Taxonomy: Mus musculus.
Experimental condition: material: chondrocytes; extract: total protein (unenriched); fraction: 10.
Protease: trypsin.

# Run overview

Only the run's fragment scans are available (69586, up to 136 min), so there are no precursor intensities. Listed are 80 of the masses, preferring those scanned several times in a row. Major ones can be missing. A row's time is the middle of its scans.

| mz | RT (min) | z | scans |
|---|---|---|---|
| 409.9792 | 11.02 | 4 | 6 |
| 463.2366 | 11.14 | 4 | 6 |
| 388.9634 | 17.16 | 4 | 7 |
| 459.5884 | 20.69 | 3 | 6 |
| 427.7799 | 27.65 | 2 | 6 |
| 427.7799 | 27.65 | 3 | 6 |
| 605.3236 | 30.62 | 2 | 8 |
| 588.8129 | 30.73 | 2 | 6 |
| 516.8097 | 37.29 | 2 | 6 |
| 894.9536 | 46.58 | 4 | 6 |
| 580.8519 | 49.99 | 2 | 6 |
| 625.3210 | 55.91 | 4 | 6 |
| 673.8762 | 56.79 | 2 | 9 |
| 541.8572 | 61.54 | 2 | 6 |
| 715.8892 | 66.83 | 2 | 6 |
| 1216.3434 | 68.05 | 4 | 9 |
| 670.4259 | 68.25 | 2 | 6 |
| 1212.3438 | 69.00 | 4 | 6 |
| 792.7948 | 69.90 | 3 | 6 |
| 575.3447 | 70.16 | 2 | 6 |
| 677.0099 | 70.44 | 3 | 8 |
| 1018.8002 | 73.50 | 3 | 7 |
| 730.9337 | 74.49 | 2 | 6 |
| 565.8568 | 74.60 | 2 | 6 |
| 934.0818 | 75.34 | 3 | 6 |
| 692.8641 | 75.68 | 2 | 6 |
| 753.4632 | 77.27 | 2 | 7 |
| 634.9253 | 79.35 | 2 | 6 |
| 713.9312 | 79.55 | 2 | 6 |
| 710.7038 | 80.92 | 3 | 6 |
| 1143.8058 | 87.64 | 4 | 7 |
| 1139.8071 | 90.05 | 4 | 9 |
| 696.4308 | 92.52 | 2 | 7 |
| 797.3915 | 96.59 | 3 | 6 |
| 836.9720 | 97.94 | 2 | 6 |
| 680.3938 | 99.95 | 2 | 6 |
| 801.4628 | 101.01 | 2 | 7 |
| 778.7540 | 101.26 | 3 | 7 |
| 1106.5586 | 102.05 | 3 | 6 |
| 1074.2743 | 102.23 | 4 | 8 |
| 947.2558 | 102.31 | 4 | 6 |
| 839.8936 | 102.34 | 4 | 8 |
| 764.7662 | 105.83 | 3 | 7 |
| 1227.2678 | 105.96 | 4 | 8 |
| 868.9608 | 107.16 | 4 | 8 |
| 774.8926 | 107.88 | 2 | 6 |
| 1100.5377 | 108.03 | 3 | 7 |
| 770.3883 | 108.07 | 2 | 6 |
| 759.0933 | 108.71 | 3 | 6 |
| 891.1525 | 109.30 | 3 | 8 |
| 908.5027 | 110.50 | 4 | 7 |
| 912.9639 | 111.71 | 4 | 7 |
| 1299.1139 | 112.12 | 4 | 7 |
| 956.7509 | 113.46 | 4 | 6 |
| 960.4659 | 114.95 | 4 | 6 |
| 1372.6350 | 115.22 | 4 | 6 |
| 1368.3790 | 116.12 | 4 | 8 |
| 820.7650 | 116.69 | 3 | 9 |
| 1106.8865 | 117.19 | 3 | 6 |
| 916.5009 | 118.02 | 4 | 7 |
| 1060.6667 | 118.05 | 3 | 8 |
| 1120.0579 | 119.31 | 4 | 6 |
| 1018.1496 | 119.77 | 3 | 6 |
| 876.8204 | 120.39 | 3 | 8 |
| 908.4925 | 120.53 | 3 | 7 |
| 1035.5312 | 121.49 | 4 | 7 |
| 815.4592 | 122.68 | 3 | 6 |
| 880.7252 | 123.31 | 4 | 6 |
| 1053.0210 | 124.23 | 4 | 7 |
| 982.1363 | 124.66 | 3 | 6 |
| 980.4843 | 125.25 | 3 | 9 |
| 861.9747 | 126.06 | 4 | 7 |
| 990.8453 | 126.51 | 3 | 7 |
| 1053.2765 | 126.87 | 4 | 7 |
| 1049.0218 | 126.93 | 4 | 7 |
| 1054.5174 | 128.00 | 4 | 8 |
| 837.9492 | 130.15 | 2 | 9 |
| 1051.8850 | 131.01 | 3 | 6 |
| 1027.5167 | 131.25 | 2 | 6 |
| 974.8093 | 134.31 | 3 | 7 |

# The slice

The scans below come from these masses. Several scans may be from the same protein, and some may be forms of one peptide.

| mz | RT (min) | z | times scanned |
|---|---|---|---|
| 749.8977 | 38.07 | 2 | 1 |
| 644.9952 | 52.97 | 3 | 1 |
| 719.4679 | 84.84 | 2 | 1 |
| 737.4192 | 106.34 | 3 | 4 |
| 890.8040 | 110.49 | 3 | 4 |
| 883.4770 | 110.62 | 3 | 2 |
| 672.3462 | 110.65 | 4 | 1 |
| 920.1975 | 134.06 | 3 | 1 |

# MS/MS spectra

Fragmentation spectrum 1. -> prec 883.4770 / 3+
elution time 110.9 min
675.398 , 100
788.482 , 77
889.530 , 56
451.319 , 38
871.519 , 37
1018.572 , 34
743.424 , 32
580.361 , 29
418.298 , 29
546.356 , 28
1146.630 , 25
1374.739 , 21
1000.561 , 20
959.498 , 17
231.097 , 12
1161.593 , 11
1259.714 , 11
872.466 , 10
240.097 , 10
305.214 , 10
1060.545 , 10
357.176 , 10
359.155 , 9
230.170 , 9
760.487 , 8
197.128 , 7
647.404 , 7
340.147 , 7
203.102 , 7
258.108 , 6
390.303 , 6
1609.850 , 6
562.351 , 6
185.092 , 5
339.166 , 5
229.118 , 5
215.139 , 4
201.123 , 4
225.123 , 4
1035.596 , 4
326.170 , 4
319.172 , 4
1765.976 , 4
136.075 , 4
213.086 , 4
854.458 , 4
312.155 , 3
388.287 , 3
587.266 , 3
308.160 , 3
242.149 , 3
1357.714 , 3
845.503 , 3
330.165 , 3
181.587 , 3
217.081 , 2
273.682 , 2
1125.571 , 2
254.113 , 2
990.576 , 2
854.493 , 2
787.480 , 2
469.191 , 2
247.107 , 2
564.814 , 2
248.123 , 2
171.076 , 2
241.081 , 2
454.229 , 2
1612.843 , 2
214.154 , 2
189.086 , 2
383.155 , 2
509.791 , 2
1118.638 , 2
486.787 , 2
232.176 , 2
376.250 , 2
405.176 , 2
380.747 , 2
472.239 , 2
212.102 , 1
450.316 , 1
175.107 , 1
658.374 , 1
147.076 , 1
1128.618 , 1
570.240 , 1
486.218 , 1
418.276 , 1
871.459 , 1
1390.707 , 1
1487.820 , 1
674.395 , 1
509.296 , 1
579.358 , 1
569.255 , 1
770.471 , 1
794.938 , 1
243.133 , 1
Labelled peaks: 675.398: b3; 788.482: b4; 889.530: b5; 451.319: y1; 871.519: b5-H2O; 1018.572: b6; 743.424: y3; 580.361: y2; 418.298: b1; 546.356: b2; 1146.630: b7; 1374.739: b9; 1000.561: b6-H2O; 959.498: y5; 231.097: int TE; 1161.593: y7; 1259.714: b8; 872.466: y4; 240.097: int QE-H2O; 305.214: intact tag; 1060.545: y6; 357.176: int QLD; 359.155: int TEQ; 760.487: a4; 197.128: int IT-H2O; 647.404: a3; 203.102: int TT; 258.108: int QE; 390.303: a1; 562.351: y2-H2O; 185.092: int TT-H2O; 229.118: int LD; 215.139: int IT; 201.123: int LD-CO; 225.123: int EI-H2O; 136.075: immonium Y; 213.086: int TE-H2O; 854.458: y4-H2O; 312.155: int DIT-H2O; 242.149: int QL; 1357.714: b9-NH3; 330.165: int DIT; 217.081: int SE; 990.576: a6; 171.076: int TS-H2O; 1612.843: y11-H2O; 214.154: int QL-CO; 189.086: int TS; 1118.638: a7; 472.239: int QEIT; 175.107: int TT-CO; 658.374: b3-NH3; 1128.618: b7-H2O; 486.218: int EQLD; 1487.820: b10; 770.471: b4-H2O; 243.133: int EI
Interpretation: (+304.21)-IQEITEQLDITTSEYEK(+304.21) (99%)
Protein: 60 kDa heat shock protein, mitochondrial (Hspd1, P63038)

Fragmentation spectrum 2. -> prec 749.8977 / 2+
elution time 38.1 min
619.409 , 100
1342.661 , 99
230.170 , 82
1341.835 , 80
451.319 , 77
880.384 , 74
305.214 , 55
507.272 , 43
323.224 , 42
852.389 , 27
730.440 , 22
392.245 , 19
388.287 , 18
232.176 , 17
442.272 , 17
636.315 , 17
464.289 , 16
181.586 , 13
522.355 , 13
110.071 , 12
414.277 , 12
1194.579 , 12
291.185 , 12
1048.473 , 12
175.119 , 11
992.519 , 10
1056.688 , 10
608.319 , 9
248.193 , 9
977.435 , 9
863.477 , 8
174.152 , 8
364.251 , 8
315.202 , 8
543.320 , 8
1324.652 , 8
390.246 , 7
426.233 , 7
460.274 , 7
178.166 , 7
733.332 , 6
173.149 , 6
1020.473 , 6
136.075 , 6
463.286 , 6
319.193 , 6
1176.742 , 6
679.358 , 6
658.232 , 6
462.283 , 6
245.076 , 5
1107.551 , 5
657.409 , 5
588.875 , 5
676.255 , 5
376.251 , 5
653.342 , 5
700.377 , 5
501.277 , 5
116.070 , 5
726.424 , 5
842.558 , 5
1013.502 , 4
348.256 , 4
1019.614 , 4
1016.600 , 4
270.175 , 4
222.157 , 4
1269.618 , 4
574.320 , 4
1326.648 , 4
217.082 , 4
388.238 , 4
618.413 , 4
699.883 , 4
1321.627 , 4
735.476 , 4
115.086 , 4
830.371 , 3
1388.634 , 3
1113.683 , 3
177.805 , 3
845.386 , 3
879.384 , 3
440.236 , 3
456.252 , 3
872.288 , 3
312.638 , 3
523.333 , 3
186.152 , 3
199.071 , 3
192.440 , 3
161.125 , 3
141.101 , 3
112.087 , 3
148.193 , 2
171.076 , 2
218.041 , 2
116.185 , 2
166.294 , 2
Labelled peaks: 619.409: y3; 451.319: y1; 880.384: b5; 305.214: intact tag; 507.272: b2; 852.389: a5; 730.440: y4-H2O; 392.245: b1; 636.315: b3; 522.355: y2; 1048.473: b7; 992.519: y6; 608.319: a3; 977.435: b6; 863.477: y5; 364.251: a1; 733.332: b4-H2O; 1020.473: a7; 1107.551: y7
Interpretation: (+304.21)-SDEDEPAK(+304.21) (99%)
Protein: 40S small subunit processome assembly factor 1 (Fsaf1, Q8CIL4)

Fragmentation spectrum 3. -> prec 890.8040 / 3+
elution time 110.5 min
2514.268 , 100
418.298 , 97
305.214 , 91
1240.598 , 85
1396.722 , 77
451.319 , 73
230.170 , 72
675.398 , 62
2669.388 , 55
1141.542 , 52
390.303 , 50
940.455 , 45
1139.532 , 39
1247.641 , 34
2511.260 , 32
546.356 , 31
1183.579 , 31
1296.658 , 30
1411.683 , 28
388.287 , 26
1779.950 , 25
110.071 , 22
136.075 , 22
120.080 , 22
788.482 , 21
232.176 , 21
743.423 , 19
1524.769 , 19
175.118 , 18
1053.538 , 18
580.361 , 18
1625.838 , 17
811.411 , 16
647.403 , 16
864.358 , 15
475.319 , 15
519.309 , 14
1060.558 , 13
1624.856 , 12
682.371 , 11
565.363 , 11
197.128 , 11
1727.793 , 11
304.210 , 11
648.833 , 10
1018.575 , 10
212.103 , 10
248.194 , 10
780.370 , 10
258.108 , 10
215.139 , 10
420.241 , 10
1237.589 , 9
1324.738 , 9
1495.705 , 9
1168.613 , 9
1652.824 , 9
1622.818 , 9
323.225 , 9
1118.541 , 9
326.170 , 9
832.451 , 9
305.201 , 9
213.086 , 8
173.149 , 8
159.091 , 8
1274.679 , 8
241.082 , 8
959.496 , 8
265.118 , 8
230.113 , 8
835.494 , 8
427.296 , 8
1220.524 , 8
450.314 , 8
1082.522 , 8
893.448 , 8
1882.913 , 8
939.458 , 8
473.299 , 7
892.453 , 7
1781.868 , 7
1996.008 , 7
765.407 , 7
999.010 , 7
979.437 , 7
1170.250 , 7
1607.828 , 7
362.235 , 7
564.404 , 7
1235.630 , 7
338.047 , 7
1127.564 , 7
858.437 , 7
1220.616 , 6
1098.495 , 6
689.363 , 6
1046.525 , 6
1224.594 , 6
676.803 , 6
Compared with scan 1, the neutral mass is about 21.98 Da heavier. The peaks in common include scan 1's b1, b2, b3, b4, b6, y1, y2 and y3. Shifted by that mass: scan 1's y6 to 1082.522, y7 to 1183.579.
Labelled peaks: 418.298: b1; 305.214: intact tag; 451.319: y1; 675.398: b3; 390.303: a1; 546.356: b2; 1183.579: y7; 1296.658: y8; 1411.683: y9; 136.075: immonium Y; 788.482: b4; 743.423: y3; 1524.769: y10; 580.361: y2; 647.403: a3; 648.833: y8(2+); 1018.575: b6; 1652.824: y11; 1118.541: y16-NH3(2+); 1082.522: y6; 1882.913: y13; 1781.868: y12; 1996.008: y14
Interpretation: (+304.21)-IQEITEQLDITTSEYEK(+304.21) with a sodium ion in place of a proton (+21.982 Da) (unlocalised) (90%)
Protein: 60 kDa heat shock protein, mitochondrial (Hspd1, P63038)

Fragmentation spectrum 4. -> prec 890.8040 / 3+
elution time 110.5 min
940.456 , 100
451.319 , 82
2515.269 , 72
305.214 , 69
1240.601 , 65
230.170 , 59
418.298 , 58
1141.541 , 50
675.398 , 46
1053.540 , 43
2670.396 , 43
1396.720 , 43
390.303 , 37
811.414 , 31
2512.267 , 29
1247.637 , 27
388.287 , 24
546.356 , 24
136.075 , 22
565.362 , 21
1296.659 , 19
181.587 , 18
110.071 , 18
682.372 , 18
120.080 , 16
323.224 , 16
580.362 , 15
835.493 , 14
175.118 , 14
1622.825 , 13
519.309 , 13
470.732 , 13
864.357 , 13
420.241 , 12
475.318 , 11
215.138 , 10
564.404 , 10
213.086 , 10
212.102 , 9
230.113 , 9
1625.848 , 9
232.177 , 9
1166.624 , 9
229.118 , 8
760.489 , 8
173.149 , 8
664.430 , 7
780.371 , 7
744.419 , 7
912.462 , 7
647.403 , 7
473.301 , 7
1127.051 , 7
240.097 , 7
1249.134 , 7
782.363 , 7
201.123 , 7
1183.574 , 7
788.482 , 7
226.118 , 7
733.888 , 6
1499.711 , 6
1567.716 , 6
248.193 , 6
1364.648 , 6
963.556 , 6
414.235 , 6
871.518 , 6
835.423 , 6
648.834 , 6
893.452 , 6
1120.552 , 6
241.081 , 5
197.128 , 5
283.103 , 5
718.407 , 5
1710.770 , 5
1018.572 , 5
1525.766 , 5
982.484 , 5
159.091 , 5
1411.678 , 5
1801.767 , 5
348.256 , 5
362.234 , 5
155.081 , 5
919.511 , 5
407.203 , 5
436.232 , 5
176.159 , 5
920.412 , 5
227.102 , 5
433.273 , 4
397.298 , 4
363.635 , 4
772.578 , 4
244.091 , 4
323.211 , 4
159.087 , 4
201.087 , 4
Same precursor as scan 3 and at about the same time. Recurring here: scan 3's b4, b6, y1, y2, y7, y8, y8(2+) and y9.
Labelled peaks: 451.319: y1; 305.214: intact tag; 418.298: b1; 675.398: b3; 2670.396: precursor; 390.303: a1; 546.356: b2; 136.075: immonium Y; 1296.659: y8; 580.362: y2; 760.489: a4; 647.403: a3; 1127.051: y16(2+); 1183.574: y7; 788.482: b4; 871.518: b5-H2O; 648.834: y8(2+); 1018.572: b6; 1411.678: y9
Interpretation: (+304.21)-IQEITEQLDITTSEYEK(+304.21) plus a sodium ion in place of a proton (+21.982 Da), site not determined (90%)
Protein: 60 kDa heat shock protein, mitochondrial (Hspd1, P63038)

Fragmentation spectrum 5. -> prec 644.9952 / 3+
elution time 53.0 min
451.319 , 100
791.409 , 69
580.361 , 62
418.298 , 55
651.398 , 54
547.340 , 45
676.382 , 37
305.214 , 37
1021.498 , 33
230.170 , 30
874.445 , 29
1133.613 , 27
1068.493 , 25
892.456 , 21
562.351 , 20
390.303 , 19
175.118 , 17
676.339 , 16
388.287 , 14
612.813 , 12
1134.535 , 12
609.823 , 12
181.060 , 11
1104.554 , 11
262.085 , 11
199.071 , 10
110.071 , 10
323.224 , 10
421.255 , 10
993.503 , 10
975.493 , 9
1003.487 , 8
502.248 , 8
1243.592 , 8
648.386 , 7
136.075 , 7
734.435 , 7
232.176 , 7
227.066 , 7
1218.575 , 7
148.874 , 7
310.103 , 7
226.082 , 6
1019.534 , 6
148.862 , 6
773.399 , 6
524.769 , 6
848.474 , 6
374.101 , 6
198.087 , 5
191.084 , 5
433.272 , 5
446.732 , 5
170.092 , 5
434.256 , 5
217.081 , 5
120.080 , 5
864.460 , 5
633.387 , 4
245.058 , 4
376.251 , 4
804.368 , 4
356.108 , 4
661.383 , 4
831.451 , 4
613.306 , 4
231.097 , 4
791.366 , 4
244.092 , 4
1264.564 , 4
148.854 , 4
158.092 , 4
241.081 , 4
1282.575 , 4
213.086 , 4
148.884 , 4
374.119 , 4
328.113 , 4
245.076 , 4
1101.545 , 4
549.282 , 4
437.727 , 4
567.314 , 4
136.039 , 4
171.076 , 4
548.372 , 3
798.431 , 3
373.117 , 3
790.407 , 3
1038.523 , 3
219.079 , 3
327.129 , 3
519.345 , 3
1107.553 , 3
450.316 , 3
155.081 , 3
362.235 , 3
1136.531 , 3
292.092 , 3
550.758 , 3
Labelled peaks: 451.319: y1; 791.409: b4; 580.361: y2; 418.298: b1; 651.398: y3; 547.340: b2; 676.382: b3; 305.214: intact tag; 1021.498: b6; 874.445: b5-H2O; 892.456: b5; 562.351: y2-H2O; 390.303: a1; 262.085: int NM(+15.99); 199.071: int DT-H2O; 993.503: a6; 1003.487: b6-H2O; 648.386: a3; 734.435: y4-CH4SO; 227.066: int ED-H2O; 1218.575: b8-CH4SO; 226.082: int EN-H2O; 773.399: b4-H2O; 848.474: y5-CH4SO; 191.084: int M(+15.99)A-CO; 217.081: int DT; 864.460: a5; 633.387: y3-H2O; 356.108: int EED-H2O; 231.097: int TE; 244.092: int EN; 1264.564: b8-H2O; 1282.575: b8; 213.086: int TE-H2O; 374.119: int EED; 245.076: int ED; 798.431: y4; 219.079: int M(+15.99)A; 519.345: a2
Interpretation: (+304.21)-IEEDTENM(+15.99)AEK(+304.21) (99%)
Protein: Vacuolar protein sorting-associated protein 37B (Vps37b, Q8R0J7)

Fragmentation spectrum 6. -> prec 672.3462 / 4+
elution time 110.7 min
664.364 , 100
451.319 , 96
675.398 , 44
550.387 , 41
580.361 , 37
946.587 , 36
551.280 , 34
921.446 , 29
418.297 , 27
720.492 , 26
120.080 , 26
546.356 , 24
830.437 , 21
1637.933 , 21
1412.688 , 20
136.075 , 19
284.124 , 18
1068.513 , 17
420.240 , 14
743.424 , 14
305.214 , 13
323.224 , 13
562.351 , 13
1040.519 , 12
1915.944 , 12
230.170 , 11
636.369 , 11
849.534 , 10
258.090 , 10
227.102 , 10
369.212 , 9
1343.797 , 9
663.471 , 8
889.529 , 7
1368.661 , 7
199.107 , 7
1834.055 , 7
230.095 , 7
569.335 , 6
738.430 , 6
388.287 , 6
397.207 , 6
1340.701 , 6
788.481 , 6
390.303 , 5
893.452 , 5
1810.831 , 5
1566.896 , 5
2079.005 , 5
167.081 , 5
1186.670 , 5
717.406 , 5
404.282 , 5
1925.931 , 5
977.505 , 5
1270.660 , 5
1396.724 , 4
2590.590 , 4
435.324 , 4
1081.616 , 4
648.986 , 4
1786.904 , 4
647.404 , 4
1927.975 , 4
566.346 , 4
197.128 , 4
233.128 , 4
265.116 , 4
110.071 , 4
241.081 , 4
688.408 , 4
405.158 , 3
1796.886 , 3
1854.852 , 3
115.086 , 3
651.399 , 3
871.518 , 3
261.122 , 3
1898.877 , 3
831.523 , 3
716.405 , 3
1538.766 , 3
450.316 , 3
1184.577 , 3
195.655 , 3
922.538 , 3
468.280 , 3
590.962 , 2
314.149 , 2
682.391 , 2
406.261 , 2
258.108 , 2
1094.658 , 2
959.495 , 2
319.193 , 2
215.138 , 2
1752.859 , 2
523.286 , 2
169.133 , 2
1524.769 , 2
Compared with scan 1, this peptide measures about 37.95 Da heavier. Recurring here: scan 1's b2, b3, b4, b5, y1, y2, y3 and y5. Shifted by that mass: scan 1's b7 to 1184.577, b9 to 1412.688.
Labelled peaks: 451.319: y1; 675.398: b3; 580.361: y2; 418.297: b1; 546.356: b2; 1412.688: b9; 136.075: immonium Y; 743.424: y3; 305.214: intact tag; 562.351: y2-H2O; 889.529: b5; 788.481: b4; 390.303: a1; 1925.931: b14-H2O; 647.404: a3; 1796.886: b13-H2O; 871.518: b5-H2O; 1898.877: y13; 1184.577: b7; 959.495: y5
Interpretation: (+304.21)-IQEITEQLDITTSEYEK(+304.21), carrying a calcium ion in place of two protons (+37.947 Da) at an undetermined site (90%)
Protein: 60 kDa heat shock protein, mitochondrial (Hspd1, P63038)

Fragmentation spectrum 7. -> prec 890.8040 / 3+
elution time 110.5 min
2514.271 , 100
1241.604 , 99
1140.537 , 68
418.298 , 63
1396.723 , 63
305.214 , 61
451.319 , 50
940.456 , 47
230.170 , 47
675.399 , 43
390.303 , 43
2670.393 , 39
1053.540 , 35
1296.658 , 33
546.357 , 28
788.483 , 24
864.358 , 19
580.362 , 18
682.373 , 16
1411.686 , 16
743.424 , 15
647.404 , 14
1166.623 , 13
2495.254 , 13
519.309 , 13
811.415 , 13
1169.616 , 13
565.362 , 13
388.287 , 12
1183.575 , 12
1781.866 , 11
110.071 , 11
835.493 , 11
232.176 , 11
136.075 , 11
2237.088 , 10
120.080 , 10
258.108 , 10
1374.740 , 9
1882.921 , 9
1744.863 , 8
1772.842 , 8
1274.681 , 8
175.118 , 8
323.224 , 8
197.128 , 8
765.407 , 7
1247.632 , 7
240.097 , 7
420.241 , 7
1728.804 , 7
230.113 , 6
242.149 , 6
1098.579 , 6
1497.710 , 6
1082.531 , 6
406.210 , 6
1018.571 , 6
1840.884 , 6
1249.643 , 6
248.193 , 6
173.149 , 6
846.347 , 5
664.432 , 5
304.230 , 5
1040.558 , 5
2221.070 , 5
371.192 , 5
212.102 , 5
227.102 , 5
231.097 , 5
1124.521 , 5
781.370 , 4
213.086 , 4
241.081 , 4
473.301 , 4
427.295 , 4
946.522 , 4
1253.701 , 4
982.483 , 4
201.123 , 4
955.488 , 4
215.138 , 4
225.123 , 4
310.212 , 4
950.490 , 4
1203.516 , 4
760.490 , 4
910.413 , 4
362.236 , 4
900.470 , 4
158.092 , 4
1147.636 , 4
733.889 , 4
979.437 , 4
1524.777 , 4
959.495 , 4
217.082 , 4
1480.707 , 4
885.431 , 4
Labelled peaks: nothing assigned
Interpretation: no confident match

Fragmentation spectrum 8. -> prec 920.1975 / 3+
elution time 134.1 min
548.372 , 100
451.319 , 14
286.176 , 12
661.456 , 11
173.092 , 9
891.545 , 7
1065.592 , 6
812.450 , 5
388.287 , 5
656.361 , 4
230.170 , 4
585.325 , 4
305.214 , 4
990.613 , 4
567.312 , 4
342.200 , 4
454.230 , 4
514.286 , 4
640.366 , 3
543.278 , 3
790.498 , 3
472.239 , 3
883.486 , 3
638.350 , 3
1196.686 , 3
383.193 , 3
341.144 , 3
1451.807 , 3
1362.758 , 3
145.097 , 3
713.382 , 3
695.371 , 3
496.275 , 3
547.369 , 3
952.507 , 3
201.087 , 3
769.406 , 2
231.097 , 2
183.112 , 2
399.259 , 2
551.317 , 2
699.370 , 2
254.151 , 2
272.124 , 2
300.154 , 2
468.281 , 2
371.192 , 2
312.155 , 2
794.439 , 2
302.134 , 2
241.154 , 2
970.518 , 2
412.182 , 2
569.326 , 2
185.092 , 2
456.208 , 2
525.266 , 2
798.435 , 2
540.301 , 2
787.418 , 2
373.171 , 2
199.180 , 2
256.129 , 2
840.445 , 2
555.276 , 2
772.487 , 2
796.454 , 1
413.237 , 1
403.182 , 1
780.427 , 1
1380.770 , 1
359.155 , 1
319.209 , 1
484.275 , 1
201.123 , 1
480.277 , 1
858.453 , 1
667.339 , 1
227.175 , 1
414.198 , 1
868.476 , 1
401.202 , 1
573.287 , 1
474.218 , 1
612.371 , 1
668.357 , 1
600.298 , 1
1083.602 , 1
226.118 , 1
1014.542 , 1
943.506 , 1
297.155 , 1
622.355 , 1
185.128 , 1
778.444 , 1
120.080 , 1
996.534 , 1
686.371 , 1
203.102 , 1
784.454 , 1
Labelled peaks: 548.372: y2; 451.319: y1; 286.176: b3; 661.456: y3; 173.092: b2; 891.545: y5; 1065.592: b12-H2O; 812.450: b9; 656.361: b7; 585.325: b6; 305.214: intact tag; 990.613: y6; 567.312: b6-H2O; 342.200: int LLD; 514.286: b5; 790.498: y4; 883.486: b10; 638.350: b7-H2O; 1196.686: b13; 1451.807: b16-H2O; 145.097: a2; 713.382: b8; 695.371: b8-H2O; 496.275: b5-H2O; 952.507: b11-H2O; 201.087: int AE; 231.097: int TE; 183.112: int SL-H2O; 399.259: b4; 272.124: int AEA; 300.154: int LDA; 371.192: int LDAA; 794.439: b9-H2O; 302.134: int TAE; 970.518: b11; 185.092: int TT-H2O; 373.171: int TAEA; 199.180: int LL-CO; 772.487: y4-H2O; 413.237: int ALLD; 403.182: int TTAE; 1380.770: b15-H2O; 201.123: int SL; 227.175: int LL; 1083.602: b12; 185.128: int AL; 203.102: int TT; 784.454: a9
Interpretation: TALLDAAGVASLLTTAEAVVTEIPK(+304.21) (99%)
Protein: 60 kDa heat shock protein, mitochondrial (Hspd1, P63038)

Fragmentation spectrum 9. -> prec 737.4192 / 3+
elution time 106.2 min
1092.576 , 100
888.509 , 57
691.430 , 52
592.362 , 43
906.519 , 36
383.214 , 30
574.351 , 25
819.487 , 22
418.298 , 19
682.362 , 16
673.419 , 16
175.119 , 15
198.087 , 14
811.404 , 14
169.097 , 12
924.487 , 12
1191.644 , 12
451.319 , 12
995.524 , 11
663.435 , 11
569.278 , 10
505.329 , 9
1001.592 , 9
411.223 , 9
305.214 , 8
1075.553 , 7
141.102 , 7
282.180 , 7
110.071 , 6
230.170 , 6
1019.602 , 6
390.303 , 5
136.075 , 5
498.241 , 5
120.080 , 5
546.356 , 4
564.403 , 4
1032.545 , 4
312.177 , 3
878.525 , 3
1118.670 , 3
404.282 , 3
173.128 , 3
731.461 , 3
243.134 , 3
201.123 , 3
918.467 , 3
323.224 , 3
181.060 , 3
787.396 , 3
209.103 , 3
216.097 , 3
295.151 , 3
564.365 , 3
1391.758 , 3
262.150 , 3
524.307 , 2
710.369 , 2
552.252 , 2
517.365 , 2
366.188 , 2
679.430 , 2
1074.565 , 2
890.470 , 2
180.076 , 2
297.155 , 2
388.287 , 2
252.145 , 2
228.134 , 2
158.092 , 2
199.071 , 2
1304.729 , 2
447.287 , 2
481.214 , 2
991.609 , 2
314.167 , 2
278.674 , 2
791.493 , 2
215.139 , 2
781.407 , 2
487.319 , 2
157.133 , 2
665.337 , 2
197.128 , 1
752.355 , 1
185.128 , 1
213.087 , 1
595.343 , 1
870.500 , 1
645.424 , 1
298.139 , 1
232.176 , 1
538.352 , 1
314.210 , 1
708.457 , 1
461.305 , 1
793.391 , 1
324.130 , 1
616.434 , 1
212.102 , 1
Labelled peaks: 1092.576: y10; 888.509: b6-H2O; 691.430: b4; 592.362: b3; 906.519: b6; 383.214: y3; 574.351: b3-H2O; 819.487: b5; 418.298: b1; 682.362: y6; 673.419: b4-H2O; 175.119: y1; 198.087: int QS-H2O; 811.404: y7; 169.097: int PA; 924.487: y8; 1191.644: y11; 995.524: y9; 663.435: a4; 569.278: y5; 505.329: b2; 1001.592: b7-H2O; 411.223: int PALE; 305.214: intact tag; 1075.553: y10-NH3; 141.102: int PA-CO; 282.180: int PAL; 110.071: immonium H; 1019.602: b7; 390.303: a1; 498.241: y4; 312.177: y2; 878.525: a6; 1118.670: b8; 173.128: int SI-CO; 243.134: int LE; 201.123: int SI; 209.103: int AH; 216.097: int QS; 295.151: y2-NH3; 564.365: a3; 1391.758: y13; 524.307: int PALEI; 552.252: y5-NH3; 366.188: y3-NH3; 1074.565: y10-H2O; 228.134: int VQ; 158.092: y1-NH3; 1304.729: y12; 481.214: y4-NH3; 991.609: a7; 791.493: a5; 215.139: int LE-CO; 487.319: b2-H2O; 157.133: int AL-CO; 665.337: y6-NH3; 197.128: int VP; 185.128: int AL; 595.343: int PALEIA; 793.391: y7-H2O; 324.130: int N(+0.98)AH
Interpretation: (+304.21)-ISSVQSIVPALEIAN(+0.98)AHR (99%)
Protein: 60 kDa heat shock protein, mitochondrial (Hspd1, P63038)

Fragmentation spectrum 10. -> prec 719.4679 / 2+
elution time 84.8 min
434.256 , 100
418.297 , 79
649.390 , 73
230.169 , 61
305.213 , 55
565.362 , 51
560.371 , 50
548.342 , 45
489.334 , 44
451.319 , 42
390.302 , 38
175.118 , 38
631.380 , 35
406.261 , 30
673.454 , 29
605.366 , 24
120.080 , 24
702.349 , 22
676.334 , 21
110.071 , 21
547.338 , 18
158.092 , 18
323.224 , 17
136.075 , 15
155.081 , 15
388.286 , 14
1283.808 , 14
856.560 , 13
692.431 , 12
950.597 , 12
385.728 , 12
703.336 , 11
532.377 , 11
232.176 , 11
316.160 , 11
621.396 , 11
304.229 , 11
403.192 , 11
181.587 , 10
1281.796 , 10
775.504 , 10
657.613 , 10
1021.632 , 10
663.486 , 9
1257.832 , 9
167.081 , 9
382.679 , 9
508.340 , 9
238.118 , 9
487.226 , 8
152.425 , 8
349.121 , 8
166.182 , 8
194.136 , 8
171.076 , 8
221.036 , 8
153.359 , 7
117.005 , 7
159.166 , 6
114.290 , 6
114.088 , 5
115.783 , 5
Labelled peaks: 418.297: b1; 305.213: intact tag; 565.362: y3; 560.371: b3; 489.334: b2; 451.319: y1; 390.302: a1; 673.454: b4; 532.377: a3; 508.340: y2
Interpretation: (+304.21)-IAALTVGGK(+304.21) (85%); alternatively something else (15%)
Protein: Large ribosomal subunit protein uL3m (Mrpl3, Q99N95)

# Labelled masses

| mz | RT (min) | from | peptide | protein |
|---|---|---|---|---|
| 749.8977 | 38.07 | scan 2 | (+304.21)-SDEDEPAK(+304.21) | Fsaf1 |
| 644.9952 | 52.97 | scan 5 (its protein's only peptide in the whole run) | (+304.21)-IEEDTENM(+15.99)AEK(+304.21) | Vps37b (rests on one peptide) |
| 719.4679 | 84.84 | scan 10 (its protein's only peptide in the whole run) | (+304.21)-IAALTVGGK(+304.21) | Mrpl3 (rests on one peptide) |
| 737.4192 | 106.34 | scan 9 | (+304.21)-ISSVQSIVPALEIAN(+0.98)AHR | Hspd1 |
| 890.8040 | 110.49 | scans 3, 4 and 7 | (+304.21)-IQEITEQLDITTSEYEK(+304.21) + a sodium ion in place of a proton (+21.982 Da) (site open) | Hspd1 |
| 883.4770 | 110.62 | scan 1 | (+304.21)-IQEITEQLDITTSEYEK(+304.21) | Hspd1 |
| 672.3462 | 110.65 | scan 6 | (+304.21)-IQEITEQLDITTSEYEK(+304.21) and a calcium ion in place of two protons (+37.947 Da), position not fixed by the fragments | Hspd1 |
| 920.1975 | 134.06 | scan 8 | TALLDAAGVASLLTTAEAVVTEIPK(+304.21) | Hspd1 |

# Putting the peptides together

- Scans 1, 3, 4, 6, 8 and 9: 3 peptides of 60 kDa heat shock protein, mitochondrial (Hspd1, P63038). These scans cover residues 251-268, 371-387 and 527-551 of its 573 residues.